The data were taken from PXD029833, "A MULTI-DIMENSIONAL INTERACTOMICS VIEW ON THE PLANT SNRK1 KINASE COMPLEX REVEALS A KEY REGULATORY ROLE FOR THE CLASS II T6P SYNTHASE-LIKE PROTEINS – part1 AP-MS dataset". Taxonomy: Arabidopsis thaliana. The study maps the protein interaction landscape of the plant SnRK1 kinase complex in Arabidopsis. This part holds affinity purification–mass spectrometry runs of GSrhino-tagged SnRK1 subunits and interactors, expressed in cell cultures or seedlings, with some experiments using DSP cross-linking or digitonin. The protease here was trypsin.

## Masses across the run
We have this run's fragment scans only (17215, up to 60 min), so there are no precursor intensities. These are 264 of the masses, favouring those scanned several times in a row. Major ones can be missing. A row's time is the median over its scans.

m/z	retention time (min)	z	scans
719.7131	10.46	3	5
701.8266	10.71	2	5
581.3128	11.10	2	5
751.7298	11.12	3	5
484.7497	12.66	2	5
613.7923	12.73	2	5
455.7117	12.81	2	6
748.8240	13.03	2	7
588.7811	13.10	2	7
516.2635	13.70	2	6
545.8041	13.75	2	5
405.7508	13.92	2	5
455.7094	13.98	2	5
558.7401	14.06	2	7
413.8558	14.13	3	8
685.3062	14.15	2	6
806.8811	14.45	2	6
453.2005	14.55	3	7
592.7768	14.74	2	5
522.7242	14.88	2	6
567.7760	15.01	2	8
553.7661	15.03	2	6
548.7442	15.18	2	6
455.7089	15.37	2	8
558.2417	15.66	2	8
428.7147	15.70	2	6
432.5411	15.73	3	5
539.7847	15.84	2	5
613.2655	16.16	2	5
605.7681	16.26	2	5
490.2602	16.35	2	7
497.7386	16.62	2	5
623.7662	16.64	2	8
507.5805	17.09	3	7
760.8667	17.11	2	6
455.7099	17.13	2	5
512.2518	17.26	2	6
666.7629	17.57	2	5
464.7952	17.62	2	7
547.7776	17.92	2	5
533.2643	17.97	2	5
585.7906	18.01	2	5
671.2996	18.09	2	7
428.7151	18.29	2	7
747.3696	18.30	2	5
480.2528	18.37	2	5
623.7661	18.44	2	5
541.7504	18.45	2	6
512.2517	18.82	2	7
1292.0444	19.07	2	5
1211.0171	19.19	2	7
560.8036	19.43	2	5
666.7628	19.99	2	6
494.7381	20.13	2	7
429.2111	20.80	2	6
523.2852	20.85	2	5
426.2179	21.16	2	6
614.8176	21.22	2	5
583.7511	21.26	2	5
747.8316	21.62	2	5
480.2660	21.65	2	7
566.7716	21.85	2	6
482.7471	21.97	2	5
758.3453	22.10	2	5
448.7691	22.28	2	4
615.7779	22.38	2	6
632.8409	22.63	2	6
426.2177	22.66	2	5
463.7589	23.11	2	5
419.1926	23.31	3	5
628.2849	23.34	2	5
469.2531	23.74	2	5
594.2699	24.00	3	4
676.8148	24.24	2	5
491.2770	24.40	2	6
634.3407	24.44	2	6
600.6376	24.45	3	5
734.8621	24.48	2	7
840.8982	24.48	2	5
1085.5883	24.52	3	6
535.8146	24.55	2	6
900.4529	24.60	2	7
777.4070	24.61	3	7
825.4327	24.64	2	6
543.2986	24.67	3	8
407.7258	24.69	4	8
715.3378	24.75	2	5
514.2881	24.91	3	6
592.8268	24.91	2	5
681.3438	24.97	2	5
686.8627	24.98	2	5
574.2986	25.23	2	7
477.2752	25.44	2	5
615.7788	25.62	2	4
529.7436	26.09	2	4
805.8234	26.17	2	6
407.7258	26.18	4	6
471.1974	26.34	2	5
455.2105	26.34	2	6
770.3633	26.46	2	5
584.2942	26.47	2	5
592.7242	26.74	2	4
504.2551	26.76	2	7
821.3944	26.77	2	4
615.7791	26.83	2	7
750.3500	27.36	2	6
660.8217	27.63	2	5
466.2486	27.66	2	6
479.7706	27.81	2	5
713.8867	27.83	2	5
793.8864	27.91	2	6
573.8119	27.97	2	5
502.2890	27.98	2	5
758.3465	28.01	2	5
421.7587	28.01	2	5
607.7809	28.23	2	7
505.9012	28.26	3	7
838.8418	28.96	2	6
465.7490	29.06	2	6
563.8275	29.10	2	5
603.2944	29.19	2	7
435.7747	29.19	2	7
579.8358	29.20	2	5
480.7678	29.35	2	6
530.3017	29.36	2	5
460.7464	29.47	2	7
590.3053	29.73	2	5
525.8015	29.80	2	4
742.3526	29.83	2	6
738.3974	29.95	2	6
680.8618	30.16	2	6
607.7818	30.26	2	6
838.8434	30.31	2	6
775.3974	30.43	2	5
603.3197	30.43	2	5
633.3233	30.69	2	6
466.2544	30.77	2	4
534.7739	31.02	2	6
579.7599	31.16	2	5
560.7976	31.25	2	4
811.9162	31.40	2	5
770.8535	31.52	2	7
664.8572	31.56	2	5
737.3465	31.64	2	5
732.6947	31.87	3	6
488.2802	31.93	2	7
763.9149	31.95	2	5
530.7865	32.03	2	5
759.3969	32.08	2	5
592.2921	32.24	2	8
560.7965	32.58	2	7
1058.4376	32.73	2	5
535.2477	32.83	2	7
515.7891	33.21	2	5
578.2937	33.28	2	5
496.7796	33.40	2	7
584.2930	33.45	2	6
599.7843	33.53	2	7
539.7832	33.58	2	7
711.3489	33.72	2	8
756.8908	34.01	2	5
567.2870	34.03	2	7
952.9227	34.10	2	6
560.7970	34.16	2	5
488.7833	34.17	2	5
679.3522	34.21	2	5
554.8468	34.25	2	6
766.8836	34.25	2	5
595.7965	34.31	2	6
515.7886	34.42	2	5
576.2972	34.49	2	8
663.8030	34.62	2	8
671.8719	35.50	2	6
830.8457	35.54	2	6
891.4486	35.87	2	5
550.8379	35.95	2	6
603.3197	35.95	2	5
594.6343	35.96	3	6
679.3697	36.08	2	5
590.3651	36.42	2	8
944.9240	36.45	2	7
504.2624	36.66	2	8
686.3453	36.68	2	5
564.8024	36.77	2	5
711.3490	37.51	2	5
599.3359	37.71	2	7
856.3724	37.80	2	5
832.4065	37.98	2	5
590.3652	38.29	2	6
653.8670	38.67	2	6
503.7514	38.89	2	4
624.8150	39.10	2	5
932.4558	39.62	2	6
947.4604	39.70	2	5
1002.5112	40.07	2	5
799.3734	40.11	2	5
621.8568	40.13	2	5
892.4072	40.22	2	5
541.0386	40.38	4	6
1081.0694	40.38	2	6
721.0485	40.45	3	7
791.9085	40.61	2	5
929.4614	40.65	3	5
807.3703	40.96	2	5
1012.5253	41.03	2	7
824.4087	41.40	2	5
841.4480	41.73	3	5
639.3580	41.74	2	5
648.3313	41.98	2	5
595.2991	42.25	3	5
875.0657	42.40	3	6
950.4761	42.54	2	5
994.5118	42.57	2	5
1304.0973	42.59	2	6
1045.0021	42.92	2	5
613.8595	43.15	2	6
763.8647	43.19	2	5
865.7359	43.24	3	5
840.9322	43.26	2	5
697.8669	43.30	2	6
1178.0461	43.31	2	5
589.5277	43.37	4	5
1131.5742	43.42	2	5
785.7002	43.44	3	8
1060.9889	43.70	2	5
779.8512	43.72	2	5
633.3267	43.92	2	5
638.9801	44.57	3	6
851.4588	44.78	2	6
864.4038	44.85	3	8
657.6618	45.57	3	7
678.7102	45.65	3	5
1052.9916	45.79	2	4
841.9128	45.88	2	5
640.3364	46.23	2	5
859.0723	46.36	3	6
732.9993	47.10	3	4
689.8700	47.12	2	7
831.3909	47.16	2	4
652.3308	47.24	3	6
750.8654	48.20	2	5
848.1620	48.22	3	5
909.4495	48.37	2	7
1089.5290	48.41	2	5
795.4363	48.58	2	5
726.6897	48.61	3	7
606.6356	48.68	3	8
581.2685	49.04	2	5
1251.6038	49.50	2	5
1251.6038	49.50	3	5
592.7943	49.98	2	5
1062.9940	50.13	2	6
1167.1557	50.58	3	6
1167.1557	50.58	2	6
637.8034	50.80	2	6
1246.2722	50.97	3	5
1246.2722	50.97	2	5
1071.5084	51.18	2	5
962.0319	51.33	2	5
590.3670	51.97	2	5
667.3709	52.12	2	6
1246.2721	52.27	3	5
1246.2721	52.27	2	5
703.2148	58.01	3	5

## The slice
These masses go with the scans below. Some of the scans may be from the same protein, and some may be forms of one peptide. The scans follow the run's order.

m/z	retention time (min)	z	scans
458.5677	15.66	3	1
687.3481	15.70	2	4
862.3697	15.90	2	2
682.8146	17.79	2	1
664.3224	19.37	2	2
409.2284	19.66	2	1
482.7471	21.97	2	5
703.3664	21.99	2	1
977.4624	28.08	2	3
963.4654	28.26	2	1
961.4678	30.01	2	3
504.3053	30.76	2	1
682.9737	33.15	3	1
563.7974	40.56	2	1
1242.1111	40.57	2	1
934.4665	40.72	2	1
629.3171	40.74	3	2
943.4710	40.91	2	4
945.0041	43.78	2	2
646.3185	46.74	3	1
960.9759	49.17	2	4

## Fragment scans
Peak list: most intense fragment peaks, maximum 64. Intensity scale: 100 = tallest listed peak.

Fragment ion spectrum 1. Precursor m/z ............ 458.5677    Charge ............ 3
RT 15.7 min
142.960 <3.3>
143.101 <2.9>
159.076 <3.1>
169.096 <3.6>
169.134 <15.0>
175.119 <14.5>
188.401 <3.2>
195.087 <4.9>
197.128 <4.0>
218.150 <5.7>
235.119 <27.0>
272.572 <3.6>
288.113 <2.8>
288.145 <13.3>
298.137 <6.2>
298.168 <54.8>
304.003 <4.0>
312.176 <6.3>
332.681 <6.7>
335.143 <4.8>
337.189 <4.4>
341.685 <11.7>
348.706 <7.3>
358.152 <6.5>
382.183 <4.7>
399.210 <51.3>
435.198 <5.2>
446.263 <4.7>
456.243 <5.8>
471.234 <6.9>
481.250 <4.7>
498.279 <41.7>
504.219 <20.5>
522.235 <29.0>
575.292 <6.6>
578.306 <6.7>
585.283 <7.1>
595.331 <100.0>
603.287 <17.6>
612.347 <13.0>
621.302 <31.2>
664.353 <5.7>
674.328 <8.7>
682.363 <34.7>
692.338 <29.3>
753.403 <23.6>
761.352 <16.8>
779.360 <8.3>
Fragment assignments:
175.119	y1
312.176	y2
399.210	y3
498.279	y4
595.331	y5
298.168	y5^2
682.363	y6
341.685	y6^2
753.403	y7
235.119	b2
435.198	b4
522.235	b5
621.302	b6
692.338	b7
779.360	b8
382.183	y3-NH3
481.250	y4-NH3
578.306	y5-NH3
664.353	y6-H2O
332.681	y6-H2O^2
288.145	b3-H2O
504.219	b5-H2O
603.287	b6-H2O
674.328	b7-H2O
761.352	b8-H2O
159.076	internal AS
169.096	internal PA
169.134	internal PV-CO
197.128	internal PV
Plausible peptides:
1. HPAESVASPVSHR: 99%
From: SNF1-related protein kinase catalytic subunit alpha KIN10 (KIN10, Q38997)

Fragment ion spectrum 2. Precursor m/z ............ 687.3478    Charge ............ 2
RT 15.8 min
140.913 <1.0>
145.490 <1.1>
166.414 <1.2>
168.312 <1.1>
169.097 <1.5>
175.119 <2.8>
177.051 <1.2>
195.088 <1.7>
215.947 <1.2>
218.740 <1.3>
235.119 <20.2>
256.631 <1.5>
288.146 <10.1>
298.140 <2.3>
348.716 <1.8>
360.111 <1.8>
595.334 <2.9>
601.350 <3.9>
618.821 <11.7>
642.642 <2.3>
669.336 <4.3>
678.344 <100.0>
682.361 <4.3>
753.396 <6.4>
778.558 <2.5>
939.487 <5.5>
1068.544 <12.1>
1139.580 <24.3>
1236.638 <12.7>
The same neutral mass as scan 1, at another charge and at about the same time. Recurring here: scan 1's b2, y1, y5, y6 and y7.
Fragment assignments:
175.119	y1
595.334	y5
682.361	y6
753.396	y7
939.487	y9
1068.544	y10
1139.580	y11
1236.638	y12
618.821	y12^2
235.119	b2
288.146	b3-H2O
678.344	precursor-H2O^2
169.097	internal PA
298.140	internal PAE
Plausible peptides:
1. HPAESVASPVSHR: 99%
From: SNF1-related protein kinase catalytic subunit alpha KIN10 (KIN10, Q38997)

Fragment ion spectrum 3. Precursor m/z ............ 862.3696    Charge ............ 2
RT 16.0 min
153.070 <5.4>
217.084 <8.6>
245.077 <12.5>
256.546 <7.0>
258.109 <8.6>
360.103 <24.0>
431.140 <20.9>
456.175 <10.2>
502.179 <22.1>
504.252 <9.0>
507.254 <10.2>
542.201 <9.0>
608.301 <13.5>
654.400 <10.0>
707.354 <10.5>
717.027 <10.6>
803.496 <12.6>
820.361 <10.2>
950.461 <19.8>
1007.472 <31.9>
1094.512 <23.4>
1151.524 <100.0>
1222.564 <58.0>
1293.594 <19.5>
Fragment assignments:
507.254	y5
608.301	y6
707.354	y7
950.461	y10
1007.472	y11
1094.512	y12
1151.524	y13
1222.564	y14
1293.594	y15
245.077	b2
360.103	b3
431.140	b4
502.179	b5
217.084	a2
258.109	internal DAA
Plausible peptides:
1. DEDAAAGSGGADVTSSSAR: 99%
From: SNF1-related protein kinase regulatory subunit beta-1 (KINB1, Q84VQ1)

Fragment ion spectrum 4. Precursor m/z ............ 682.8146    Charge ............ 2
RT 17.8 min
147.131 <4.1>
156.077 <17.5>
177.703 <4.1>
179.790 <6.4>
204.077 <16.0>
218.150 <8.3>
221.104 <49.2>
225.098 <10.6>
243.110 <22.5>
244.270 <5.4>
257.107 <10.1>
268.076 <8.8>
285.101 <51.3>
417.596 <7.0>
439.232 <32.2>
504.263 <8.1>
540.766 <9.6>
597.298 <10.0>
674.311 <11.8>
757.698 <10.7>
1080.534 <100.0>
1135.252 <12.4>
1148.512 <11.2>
Fragment assignments:
156.077	y1
243.110	y2
439.232	y4
597.298	y6
1080.534	y11
540.766	y11^2
285.101	b2
225.098	y2-H2O
221.104	b2-CH4SO
257.107	a2
674.311	precursor-NH3^2
Plausible peptides:
1. M[Oxidation]HPAESVASPVSH: 85%
From: SNF1-related protein kinase catalytic subunit alpha KIN10 (KIN10, Q38997)

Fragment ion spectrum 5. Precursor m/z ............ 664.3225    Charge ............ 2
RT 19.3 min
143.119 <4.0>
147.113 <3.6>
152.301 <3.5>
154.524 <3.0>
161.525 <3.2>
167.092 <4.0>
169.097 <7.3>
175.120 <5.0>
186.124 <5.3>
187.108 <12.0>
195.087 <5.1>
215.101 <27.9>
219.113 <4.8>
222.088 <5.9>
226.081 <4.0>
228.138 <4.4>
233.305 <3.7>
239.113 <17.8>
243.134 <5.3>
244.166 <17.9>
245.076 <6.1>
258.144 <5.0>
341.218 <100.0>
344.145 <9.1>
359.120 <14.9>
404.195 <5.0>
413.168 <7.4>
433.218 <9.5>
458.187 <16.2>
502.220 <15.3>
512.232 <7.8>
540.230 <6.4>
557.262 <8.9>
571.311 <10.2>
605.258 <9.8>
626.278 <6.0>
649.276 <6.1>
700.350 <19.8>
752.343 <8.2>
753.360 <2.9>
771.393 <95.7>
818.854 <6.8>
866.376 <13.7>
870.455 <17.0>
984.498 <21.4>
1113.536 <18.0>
Fragment assignments:
147.113	y1
244.166	y2
341.218	y3
571.311	y5
700.350	y6
771.393	y7
870.455	y8
984.498	y9
1113.536	y10
215.101	b2
344.145	b3
458.187	b4
540.230	b5-NH3
187.108	a2
245.076	internal DE
359.120	internal DEN
Plausible peptides:
1. VDENVAETEPPK: 99%
From: ACHT2 (AXX17_At4g34050, A0A178USJ2)

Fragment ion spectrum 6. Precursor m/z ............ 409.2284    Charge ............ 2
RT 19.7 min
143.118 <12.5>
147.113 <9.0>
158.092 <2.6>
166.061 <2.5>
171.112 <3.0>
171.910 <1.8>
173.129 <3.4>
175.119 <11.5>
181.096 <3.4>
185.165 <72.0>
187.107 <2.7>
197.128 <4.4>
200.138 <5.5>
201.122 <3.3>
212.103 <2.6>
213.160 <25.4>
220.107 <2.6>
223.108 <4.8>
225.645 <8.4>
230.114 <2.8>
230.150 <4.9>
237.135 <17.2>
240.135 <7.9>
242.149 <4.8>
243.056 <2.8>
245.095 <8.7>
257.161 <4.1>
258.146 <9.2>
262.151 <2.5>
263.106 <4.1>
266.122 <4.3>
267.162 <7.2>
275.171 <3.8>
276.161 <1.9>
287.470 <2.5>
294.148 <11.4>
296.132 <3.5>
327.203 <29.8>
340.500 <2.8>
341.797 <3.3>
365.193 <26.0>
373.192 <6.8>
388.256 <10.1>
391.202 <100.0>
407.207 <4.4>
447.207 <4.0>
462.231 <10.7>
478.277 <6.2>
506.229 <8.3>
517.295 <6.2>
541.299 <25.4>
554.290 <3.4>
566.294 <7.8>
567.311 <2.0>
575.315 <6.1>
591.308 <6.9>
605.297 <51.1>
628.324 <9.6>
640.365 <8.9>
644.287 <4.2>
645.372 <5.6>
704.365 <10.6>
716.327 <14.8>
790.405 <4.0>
Fragment assignments:
147.113	y1
294.148	y2
391.202	y3
506.229	y4
605.297	y5
704.365	y6
213.160	b2
230.150	y2-CH4SO
327.203	y3-CH4SO
373.192	y3-H2O
541.299	y5-CH4SO
640.365	y6-CH4SO
185.165	a2
245.095	internal PM[Oxidation]
Plausible peptides:
1. LVVDPM[Oxidation]K: 99%
From: SNF1-related protein kinase catalytic subunit alpha KIN10 (KIN10, Q38997)

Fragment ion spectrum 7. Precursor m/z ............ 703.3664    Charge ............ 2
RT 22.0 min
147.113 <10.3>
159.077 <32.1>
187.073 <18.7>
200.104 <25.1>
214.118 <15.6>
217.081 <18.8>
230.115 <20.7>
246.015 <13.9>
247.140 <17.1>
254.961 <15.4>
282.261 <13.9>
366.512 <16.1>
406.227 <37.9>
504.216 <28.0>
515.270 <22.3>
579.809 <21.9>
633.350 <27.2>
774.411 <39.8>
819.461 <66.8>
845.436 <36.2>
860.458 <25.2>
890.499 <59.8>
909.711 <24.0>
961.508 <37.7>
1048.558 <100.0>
Fragment assignments:
147.113	y1
406.227	y4
633.350	y6
819.461	y8
890.499	y9
1048.558	y11
159.077	b2
230.115	b3
579.809	y12-H2O^2
200.104	internal AQ
Plausible peptides:
1. SAAQSAASVVQTGTK: 99%
From: Probable ADP-ribosylation factor GTPase-activating protein AGD6 (AGD6, Q9M354)

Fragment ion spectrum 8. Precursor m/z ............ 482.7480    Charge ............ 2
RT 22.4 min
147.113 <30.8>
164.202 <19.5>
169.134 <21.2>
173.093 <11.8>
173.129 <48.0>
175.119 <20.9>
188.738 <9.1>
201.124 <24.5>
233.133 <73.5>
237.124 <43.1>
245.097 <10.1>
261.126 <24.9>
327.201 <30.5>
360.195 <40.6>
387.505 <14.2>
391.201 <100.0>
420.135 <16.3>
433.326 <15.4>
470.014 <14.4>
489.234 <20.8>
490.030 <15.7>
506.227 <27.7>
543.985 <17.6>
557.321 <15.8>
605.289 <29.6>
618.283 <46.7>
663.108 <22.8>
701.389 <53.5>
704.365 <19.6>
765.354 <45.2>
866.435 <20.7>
Against scan 6, this peptide measures about 147.04 Da heavier. The peaks in common include scan 6's y1, y3, y4 and y6. Moved by the same mass: scan 6's b2 to 360.195 (b3 here).
Fragment assignments:
147.113	y1
391.201	y3
506.227	y4
704.365	y6
261.126	b2
360.195	b3
327.201	y3-CH4SO
233.133	a2
Plausible peptides:
1. M[Oxidation]LVVDPM[Oxidation]K: 99%
From: SNF1-related protein kinase catalytic subunit alpha KIN10 (KIN10, Q38997)

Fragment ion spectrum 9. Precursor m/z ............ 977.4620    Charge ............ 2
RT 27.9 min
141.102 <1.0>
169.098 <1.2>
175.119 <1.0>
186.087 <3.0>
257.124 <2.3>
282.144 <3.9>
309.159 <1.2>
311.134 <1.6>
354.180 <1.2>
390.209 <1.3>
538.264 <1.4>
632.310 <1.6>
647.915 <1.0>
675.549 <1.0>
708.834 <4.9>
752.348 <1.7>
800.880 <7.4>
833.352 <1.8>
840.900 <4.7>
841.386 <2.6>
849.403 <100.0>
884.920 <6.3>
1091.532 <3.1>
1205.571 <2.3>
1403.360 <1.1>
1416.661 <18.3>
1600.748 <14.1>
Fragment assignments:
175.119	y1
390.209	y3
632.310	y5
1091.532	y8
1205.571	y9
1416.661	y11
708.834	y11^2
752.348	y12^2
1600.748	y13
800.880	y13^2
849.403	y14^2
884.920	y15^2
186.087	b2
257.124	b3
354.180	b4
538.264	b6
833.352	y6-NH3
141.102	internal AP-CO
169.098	internal AP
282.144	internal PPS
Plausible peptides:
1. ANAPPSPNNIQW[Dioxidation]NQSQR: 90%
From: a variant or close relative of SNF1-related protein kinase regulatory subunit beta-1 (KINB1, Q84VQ1)

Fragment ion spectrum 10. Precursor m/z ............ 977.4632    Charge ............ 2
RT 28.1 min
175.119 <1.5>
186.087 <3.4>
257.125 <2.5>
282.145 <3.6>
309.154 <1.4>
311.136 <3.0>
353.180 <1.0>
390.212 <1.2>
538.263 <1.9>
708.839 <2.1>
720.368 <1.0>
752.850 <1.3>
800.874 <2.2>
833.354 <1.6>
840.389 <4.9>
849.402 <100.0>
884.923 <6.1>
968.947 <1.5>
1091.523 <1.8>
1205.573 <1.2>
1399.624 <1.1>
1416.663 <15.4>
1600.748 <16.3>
The same precursor as scan 9 and at about the same time. The peaks in common include scan 9's y8, y9, y11, y11^2, y13, y13^2, y14^2 and y15^2.
Fragment assignments:
175.119	y1
390.212	y3
1091.523	y8
1205.573	y9
1416.663	y11
708.839	y11^2
1600.748	y13
800.874	y13^2
849.402	y14^2
884.923	y15^2
186.087	b2
257.125	b3
538.263	b6
833.354	y6-NH3
1399.624	y11-NH3
840.389	y14-H2O^2
968.947	precursor-NH3^2
282.145	internal PPS
353.180	internal APPS
Plausible peptides:
1. ANAPPSPNNIQW[Dioxidation]NQSQR: 85%
From: a variant or close relative of SNF1-related protein kinase regulatory subunit beta-1 (KINB1, Q84VQ1)

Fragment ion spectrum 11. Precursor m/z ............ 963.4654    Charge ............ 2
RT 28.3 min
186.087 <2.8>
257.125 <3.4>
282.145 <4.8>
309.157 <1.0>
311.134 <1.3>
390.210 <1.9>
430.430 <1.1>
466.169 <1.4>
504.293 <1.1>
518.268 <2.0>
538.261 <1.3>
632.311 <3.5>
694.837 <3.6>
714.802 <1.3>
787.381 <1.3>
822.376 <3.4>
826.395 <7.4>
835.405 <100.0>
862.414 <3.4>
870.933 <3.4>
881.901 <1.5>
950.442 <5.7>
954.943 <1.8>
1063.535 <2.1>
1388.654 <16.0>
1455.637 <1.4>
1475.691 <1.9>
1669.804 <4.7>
Relative to scan 9, this peptide measures about 27.99 Da lighter. Recurring here: that scan's b2, b3, b6, y3 and y5. Shifted by that mass, divided by the ion's charge: that scan's y8 to 1063.535, y11^2 to 694.837, y14^2 to 835.405.
Fragment assignments:
390.210	y3
518.268	y4
632.311	y5
950.442	y7
1063.535	y8
694.837	y11^2
1475.691	y12
1669.804	y14
835.405	y14^2
186.087	b2
257.125	b3
538.261	b6
826.395	y14-H2O^2
862.414	y15-NH3^2
954.943	precursor-NH3^2
282.145	internal PPS
Plausible peptides:
1. ANAPPSPNNIQW[Trp->Kynurenin]NQSQR: 90%
From: a variant or close relative of SNF1-related protein kinase regulatory subunit beta-1 (KINB1, Q84VQ1)

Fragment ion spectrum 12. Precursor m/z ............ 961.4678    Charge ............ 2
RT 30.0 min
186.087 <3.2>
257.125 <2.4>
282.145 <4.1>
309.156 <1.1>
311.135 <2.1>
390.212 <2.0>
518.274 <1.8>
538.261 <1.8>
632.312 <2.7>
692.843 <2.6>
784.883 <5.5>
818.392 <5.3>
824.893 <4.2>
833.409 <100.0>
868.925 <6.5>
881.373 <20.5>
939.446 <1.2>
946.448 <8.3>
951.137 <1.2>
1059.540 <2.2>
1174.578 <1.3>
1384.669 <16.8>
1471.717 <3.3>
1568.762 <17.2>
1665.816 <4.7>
Relative to scan 11, this peptide measures about 4.00 Da lighter. Recurring here: scan 11's b2, b3, b6, y3, y4 and y5. Moved by the same mass, divided by the ion's charge: that scan's y7 to 946.448, y8 to 1059.540, y11^2 to 692.843, y12 to 1471.717, y14 to 1665.816.
Fragment assignments:
390.212	y3
518.274	y4
632.312	y5
818.392	y6
946.448	y7
1059.540	y8
1384.669	y11
692.843	y11^2
1471.717	y12
1568.762	y13
784.883	y13^2
1665.816	y14
833.409	y14^2
868.925	y15^2
186.087	b2
257.125	b3
538.261	b6
824.893	y14-NH3^2
282.145	internal PPS
Plausible peptides:
1. ANAPPSPNNIQWNQSQR: 99%
From: a variant or close relative of SNF1-related protein kinase regulatory subunit beta-1 (KINB1, Q84VQ1)

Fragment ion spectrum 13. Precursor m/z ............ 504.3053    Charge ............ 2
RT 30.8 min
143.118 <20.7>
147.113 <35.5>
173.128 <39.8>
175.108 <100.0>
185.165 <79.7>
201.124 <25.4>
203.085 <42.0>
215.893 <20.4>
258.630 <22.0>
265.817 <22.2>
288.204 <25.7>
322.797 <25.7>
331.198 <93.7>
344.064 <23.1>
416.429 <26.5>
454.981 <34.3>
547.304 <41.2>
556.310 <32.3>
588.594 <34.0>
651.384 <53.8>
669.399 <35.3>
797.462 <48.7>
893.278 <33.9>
Fragment assignments: no ion series assigned
Plausible peptides: unassigned

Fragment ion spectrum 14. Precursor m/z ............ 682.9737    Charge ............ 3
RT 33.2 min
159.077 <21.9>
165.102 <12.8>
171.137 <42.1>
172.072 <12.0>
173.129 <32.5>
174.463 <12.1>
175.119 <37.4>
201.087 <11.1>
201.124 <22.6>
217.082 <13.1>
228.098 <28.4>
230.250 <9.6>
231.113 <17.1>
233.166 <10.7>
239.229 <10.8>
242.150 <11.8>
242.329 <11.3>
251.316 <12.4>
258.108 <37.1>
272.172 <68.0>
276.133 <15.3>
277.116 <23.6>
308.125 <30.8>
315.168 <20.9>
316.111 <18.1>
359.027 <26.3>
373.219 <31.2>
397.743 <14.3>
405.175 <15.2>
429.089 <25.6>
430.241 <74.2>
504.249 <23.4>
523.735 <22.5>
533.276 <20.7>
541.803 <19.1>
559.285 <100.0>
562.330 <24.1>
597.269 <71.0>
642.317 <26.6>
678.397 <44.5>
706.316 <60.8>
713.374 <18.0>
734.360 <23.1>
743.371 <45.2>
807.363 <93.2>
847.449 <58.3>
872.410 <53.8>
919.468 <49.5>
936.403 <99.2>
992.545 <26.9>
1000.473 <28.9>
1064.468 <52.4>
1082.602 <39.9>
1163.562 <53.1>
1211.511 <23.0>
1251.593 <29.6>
Fragment assignments:
175.119	y1
272.172	y2
373.219	y3
430.241	y4
559.285	y5
706.316	y6
807.363	y7
936.403	y8
1064.468	y9
159.077	b2
642.317	y6-CH4SO
743.371	y7-CH4SO
872.410	y8-CH4SO
1000.473	y9-CH4SO
523.735	y9-H2O^2
597.269	y10-H2O^2
228.098	b3-H2O
201.087	internal AE
242.150	internal LGA
258.108	internal QE
276.133	internal FQ
277.116	internal EF
308.125	internal SGY
405.175	internal EFQ
Plausible peptides:
1. ASSGYLGAEFQETM[Oxidation]EGTPR: 99%
From: SNF1-related protein kinase catalytic subunit alpha KIN10 (KIN10, Q38997)

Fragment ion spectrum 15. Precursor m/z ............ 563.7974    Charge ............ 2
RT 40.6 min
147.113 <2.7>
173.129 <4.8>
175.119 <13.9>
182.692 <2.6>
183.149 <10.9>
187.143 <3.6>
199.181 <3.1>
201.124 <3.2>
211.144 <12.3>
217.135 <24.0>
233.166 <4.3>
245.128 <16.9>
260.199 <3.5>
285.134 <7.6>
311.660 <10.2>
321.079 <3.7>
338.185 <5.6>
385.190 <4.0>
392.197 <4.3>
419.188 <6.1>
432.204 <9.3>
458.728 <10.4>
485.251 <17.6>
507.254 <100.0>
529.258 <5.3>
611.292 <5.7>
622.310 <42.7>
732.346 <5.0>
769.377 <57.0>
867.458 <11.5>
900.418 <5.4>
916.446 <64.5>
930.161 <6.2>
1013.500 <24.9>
Fragment assignments:
175.119	y1
338.185	y2
485.251	y3
622.310	y4
311.660	y4^2
769.377	y5
385.190	y5^2
916.446	y6
458.728	y6^2
1013.500	y7
507.254	y7^2
211.144	b2
183.149	a2
217.135	internal PF-CO
245.128	internal PF
285.134	internal FH
392.197	internal PFF
432.204	internal FFH
529.258	internal PFFH
Plausible peptides:
1. LPFFHFYR: 99%
From: ACHT2 (AXX17_At4g34050, A0A178USJ2)

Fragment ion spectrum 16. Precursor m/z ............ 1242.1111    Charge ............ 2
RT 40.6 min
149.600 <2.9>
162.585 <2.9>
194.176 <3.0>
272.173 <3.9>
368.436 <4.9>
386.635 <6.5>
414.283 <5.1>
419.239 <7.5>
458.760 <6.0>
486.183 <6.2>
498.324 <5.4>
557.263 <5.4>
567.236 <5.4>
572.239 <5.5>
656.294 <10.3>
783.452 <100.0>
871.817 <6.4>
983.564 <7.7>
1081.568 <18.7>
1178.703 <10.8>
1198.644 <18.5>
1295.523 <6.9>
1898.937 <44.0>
Fragment assignments:
272.173	y2
419.239	y3
783.452	y7
983.564	y9
1198.644	y11
1898.937	y18
486.183	b5
656.294	b7
567.236	b6-H2O
Plausible peptides:
1. DSGPEVAEQSGDISQTVPGPLFPR: 90%
From: Protein MOR1 (MOR1, Q94FN2)

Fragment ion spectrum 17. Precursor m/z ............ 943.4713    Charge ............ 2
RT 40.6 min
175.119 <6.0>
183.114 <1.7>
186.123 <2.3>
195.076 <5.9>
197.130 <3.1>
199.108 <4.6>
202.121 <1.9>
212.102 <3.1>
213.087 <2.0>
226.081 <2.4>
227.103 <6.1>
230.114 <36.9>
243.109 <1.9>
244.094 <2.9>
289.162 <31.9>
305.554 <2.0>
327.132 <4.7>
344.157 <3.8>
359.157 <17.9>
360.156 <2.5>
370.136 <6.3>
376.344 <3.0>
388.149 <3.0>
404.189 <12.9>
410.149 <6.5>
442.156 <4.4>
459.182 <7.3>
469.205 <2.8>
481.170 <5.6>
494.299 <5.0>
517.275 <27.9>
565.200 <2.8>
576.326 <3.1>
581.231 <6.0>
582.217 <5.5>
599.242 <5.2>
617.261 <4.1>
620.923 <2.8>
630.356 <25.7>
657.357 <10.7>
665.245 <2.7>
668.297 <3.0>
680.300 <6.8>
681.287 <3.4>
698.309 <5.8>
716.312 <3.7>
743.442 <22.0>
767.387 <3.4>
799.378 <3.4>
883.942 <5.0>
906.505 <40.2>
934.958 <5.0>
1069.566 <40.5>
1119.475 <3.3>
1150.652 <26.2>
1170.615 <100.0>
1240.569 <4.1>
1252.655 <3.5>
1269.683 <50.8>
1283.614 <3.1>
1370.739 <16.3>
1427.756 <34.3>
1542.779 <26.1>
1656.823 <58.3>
Fragment assignments:
175.119	y1
289.162	y2
404.189	y3
517.275	y4
630.356	y5
743.442	y6
906.505	y7
1069.566	y8
1170.615	y9
1269.683	y10
1370.739	y11
1427.756	y12
1542.779	y13
1656.823	y14
230.114	b2
344.157	b3
459.182	b4
1252.655	y10-NH3
883.942	y15-H2O^2
212.102	b2-H2O
213.087	b2-NH3
327.132	b3-NH3
442.156	b4-NH3
599.242	b6-H2O
698.309	b7-H2O
202.121	a2
934.958	precursor-NH3^2
243.109	internal QN
388.149	internal NDGT
Plausible peptides:
1. TQNDGTVTYYLILDNR: 99%
From: SNF1-related protein kinase catalytic subunit alpha KIN10 (KIN10, Q38997)

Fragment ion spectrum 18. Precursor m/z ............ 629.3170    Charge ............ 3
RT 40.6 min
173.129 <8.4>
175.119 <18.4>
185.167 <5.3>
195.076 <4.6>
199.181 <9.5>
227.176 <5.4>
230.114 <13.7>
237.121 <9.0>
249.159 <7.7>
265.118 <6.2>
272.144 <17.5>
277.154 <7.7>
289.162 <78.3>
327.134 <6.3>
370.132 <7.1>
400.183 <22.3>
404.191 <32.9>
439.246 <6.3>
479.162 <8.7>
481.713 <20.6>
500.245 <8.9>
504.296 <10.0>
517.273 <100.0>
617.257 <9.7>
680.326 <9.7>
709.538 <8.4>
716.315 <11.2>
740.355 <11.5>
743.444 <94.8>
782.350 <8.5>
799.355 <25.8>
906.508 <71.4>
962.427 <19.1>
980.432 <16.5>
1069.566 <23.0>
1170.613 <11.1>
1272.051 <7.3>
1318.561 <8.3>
Same neutral mass as scan 17, in a different charge state and at about the same time. The peaks in common include scan 17's y1, y2, y3, y4, y6, y7, y8 and y9.
Fragment assignments:
175.119	y1
289.162	y2
404.191	y3
517.273	y4
743.444	y6
906.508	y7
1069.566	y8
1170.613	y9
230.114	b2
617.257	b6
716.315	b7
980.432	b9
500.245	y4-NH3
327.134	b3-NH3
799.355	b8-H2O
962.427	b9-H2O
199.181	internal LI-CO
227.176	internal LI
237.121	internal TY-CO
249.159	internal YL-CO
265.118	internal TY
277.154	internal YL
Plausible peptides:
1. TQNDGTVTYYLILDNR: 99%
From: SNF1-related protein kinase catalytic subunit alpha KIN10 (KIN10, Q38997)

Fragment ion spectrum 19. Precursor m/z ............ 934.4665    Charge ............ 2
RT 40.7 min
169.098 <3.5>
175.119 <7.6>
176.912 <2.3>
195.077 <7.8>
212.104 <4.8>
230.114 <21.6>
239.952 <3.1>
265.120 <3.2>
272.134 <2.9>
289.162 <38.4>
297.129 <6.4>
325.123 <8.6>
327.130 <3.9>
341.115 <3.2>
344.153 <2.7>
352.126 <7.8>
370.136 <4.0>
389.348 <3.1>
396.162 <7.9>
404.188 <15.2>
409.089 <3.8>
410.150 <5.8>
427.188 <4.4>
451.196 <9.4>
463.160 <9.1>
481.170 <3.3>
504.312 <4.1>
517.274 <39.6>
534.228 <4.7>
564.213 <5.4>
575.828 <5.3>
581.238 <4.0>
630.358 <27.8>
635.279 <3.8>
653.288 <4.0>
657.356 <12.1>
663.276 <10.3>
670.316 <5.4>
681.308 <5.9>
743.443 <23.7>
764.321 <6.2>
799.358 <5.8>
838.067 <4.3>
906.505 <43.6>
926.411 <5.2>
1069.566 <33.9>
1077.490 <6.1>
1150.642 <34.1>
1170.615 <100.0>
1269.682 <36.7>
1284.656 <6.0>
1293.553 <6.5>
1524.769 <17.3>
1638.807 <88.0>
Compared with scan 17, this peptide measures about 18.01 Da lighter. Shared peaks include that scan's y3, y4, y5, y6, y7, y8, y9 and y10. Moved by the same mass: scan 17's y13 to 1524.769, y14 to 1638.807.
Fragment assignments:
175.119	y1
289.162	y2
404.188	y3
517.274	y4
630.358	y5
743.443	y6
906.505	y7
1069.566	y8
1170.615	y9
1269.682	y10
1524.769	y13
1638.807	y14
230.114	b2
344.153	b3
799.358	b8
272.134	y2-NH3
212.104	b2-H2O
327.130	b3-NH3
481.170	b5-NH3
581.238	b6-H2O
265.120	internal TY
370.136	internal ND[Dehydrated]GT
Plausible peptides:
1. TQND[Dehydrated]GTVTYYLILDNR: 80%
2. TQNDGT[Dehydrated]VTYYLILDNR: 5%
Same sequence; the site is what is uncertain.
From: SNF1-related protein kinase catalytic subunit alpha KIN10 (KIN10, Q38997)

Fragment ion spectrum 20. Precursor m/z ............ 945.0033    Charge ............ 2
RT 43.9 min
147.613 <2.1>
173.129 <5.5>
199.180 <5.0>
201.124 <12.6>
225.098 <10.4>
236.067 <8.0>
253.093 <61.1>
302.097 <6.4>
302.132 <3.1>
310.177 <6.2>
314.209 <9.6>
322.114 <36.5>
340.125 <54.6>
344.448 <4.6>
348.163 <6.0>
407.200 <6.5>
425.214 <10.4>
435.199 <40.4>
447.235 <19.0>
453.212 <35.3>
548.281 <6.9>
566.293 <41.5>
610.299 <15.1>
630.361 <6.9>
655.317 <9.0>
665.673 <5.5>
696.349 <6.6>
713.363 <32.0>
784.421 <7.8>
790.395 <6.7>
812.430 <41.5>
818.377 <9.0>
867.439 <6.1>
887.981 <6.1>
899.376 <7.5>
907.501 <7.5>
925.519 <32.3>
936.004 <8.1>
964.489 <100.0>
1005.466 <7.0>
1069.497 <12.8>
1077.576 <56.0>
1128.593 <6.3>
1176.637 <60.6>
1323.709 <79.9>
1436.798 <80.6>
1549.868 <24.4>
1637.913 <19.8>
Fragment assignments:
310.177	y2
447.235	y3
610.299	y4
867.439	y7
964.489	y8
1077.576	y9
1176.637	y10
1323.709	y11
1436.798	y12
1549.868	y13
253.093	b2
340.125	b3
453.212	b4
566.293	b5
713.363	b6
812.430	b7
925.519	b8
322.114	b3-H2O
435.199	b4-H2O
548.281	b5-H2O
907.501	b8-H2O
225.098	a2
425.214	a4
936.004	precursor-H2O^2
173.129	internal SI-CO
201.124	internal SI
314.209	internal SIL
655.317	internal PSGIYH
Plausible peptides:
1. DHSILFVLPSGIYHYK: 99%
From: SNF1-related protein kinase regulatory subunit beta-1 (KINB1, Q84VQ1)

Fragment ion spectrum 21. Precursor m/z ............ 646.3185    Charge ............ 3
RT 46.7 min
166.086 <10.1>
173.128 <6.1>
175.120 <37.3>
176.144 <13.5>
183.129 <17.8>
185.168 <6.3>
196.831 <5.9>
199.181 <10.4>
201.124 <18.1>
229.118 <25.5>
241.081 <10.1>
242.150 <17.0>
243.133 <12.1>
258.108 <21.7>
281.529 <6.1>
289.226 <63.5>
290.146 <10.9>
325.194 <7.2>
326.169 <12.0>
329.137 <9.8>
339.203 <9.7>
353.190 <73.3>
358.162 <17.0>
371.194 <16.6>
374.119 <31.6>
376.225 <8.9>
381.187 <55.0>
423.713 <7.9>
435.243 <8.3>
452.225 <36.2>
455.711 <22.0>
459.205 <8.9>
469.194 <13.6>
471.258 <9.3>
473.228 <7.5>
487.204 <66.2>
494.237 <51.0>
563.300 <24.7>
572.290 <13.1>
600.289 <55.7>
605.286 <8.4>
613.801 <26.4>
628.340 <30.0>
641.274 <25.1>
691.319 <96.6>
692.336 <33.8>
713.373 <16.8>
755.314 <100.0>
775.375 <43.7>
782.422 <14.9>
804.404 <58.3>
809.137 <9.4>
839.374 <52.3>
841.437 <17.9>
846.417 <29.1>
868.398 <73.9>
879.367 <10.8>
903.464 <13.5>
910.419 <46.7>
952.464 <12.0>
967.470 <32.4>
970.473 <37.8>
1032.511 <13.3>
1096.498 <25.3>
Fragment assignments:
175.120	y1
290.146	y2
494.237	y4
641.274	y5
755.314	y6
868.398	y7
967.470	y8
229.118	b2
358.162	b3
487.204	b4
600.289	b5
713.373	b6
841.437	b7
970.473	b8
691.319	y6-CH4SO
804.404	y7-CH4SO
903.464	y8-CH4SO
1032.511	y9-CH4SO
469.194	b4-H2O
952.464	b8-H2O
201.124	a2
572.290	a5
371.194	internal LQE
374.119	internal DEE
Plausible peptides:
1. IDEEILQEVINM[Oxidation]GFDR: 99%
From: SNF1-related protein kinase catalytic subunit alpha KIN10 (KIN10, Q38997)

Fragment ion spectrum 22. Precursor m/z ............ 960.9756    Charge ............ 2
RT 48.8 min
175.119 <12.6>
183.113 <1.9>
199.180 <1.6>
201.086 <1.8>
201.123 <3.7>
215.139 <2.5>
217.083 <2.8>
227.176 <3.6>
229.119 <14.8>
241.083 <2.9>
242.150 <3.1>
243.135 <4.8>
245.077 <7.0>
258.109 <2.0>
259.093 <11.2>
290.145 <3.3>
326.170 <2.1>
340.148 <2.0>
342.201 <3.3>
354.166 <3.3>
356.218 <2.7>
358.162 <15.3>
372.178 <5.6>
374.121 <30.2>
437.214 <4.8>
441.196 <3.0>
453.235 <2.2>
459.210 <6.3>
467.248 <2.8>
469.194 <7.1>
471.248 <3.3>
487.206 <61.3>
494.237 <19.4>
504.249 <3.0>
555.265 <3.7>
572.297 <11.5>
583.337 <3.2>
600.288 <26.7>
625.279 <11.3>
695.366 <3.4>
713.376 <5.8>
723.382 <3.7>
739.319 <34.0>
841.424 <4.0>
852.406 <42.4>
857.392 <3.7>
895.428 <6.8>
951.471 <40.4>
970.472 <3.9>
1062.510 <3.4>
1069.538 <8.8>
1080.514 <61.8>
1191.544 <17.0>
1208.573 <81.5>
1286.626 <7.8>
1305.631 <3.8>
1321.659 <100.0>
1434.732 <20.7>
Relative to scan 21, the neutral mass is about 16.00 Da lighter. Recurring here: that scan's b4, b5, b6, b7, b8, y1, y2 and y4. Shifted by that mass: that scan's y5 to 625.279, y6 to 739.319, y7 to 852.406, y8 to 951.471.
Fragment assignments:
175.119	y1
290.145	y2
437.214	y3
494.237	y4
625.279	y5
739.319	y6
852.406	y7
951.471	y8
1080.514	y9
1208.573	y10
1321.659	y11
1434.732	y12
229.119	b2
358.162	b3
487.206	b4
600.288	b5
713.376	b6
841.424	b7
970.472	b8
1069.538	b9
1062.510	y9-H2O
1191.544	y10-NH3
895.428	y15-H2O^2
340.148	b3-H2O
469.194	b4-H2O
695.366	b6-H2O
201.123	a2
459.210	a4
199.180	internal IL-CO
215.139	internal EI-CO
217.083	internal DE-CO
227.176	internal IL
241.083	internal EE-H2O
242.150	internal LQ
243.135	internal EI
245.077	internal DE
258.109	internal QE
259.093	internal EE
342.201	internal EVI
354.166	internal EEI-H2O
356.218	internal EIL
372.178	internal EEI
374.121	internal DEE
Plausible peptides:
1. IDEEILQEVINMGFDR: 99%
From: SNF1-related protein kinase catalytic subunit alpha KIN10 (KIN10, Q38997)

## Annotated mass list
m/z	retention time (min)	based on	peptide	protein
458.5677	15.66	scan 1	HPAESVASPVSHR	KIN10
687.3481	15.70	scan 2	HPAESVASPVSHR	KIN10
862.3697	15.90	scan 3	DEDAAAGSGGADVTSSSAR	KINB1
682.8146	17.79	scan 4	M[Oxidation]HPAESVASPVSH	KIN10
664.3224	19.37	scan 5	VDENVAETEPPK	ACHT2 (A0A178USJ2)
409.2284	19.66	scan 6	LVVDPM[Oxidation]K	KIN10
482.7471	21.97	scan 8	M[Oxidation]LVVDPM[Oxidation]K	KIN10
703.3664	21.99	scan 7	SAAQSAASVVQTGTK	AGD6
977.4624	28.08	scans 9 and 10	ANAPPSPNNIQW[Dioxidation]NQSQR	a variant or close relative of KINB1
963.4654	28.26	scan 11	ANAPPSPNNIQW[Trp->Kynurenin]NQSQR	a variant or close relative of KINB1
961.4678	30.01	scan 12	ANAPPSPNNIQWNQSQR	a variant or close relative of KINB1
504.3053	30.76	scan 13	not assigned	-
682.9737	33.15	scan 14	ASSGYLGAEFQETM[Oxidation]EGTPR	KIN10
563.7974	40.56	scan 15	LPFFHFYR	ACHT2 (A0A178USJ2)
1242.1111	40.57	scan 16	DSGPEVAEQSGDISQTVPGPLFPR	MOR1
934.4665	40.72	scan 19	TQND[Dehydrated]GTVTYYLILDNR (site uncertain)	KIN10
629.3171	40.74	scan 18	TQNDGTVTYYLILDNR	KIN10
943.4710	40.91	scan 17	TQNDGTVTYYLILDNR	KIN10
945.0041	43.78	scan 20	DHSILFVLPSGIYHYK	KINB1
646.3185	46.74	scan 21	IDEEILQEVINM[Oxidation]GFDR	KIN10
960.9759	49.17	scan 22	IDEEILQEVINMGFDR	KIN10

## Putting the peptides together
- Scans 1, 2, 4, 6, 8, 14, 17, 18, 19, 21 and 22: 7 peptides of SNF1-related protein kinase catalytic subunit alpha KIN10 (KIN10, Q38997). These scans cover residues 251-258, 293-308, 319-334 and 337-369 of its 512 residues.
- Scans 3, 9, 10, 11, 12 and 20: 3 peptides of SNF1-related protein kinase regulatory subunit beta-1 (KINB1, Q84VQ1) or of its close relatives.
- Scans 5 and 15: 2 peptides of ACHT2 (AXX17_At4g34050, A0A178USJ2). These scans cover residues 85-96 and 177-184 of its 235 residues.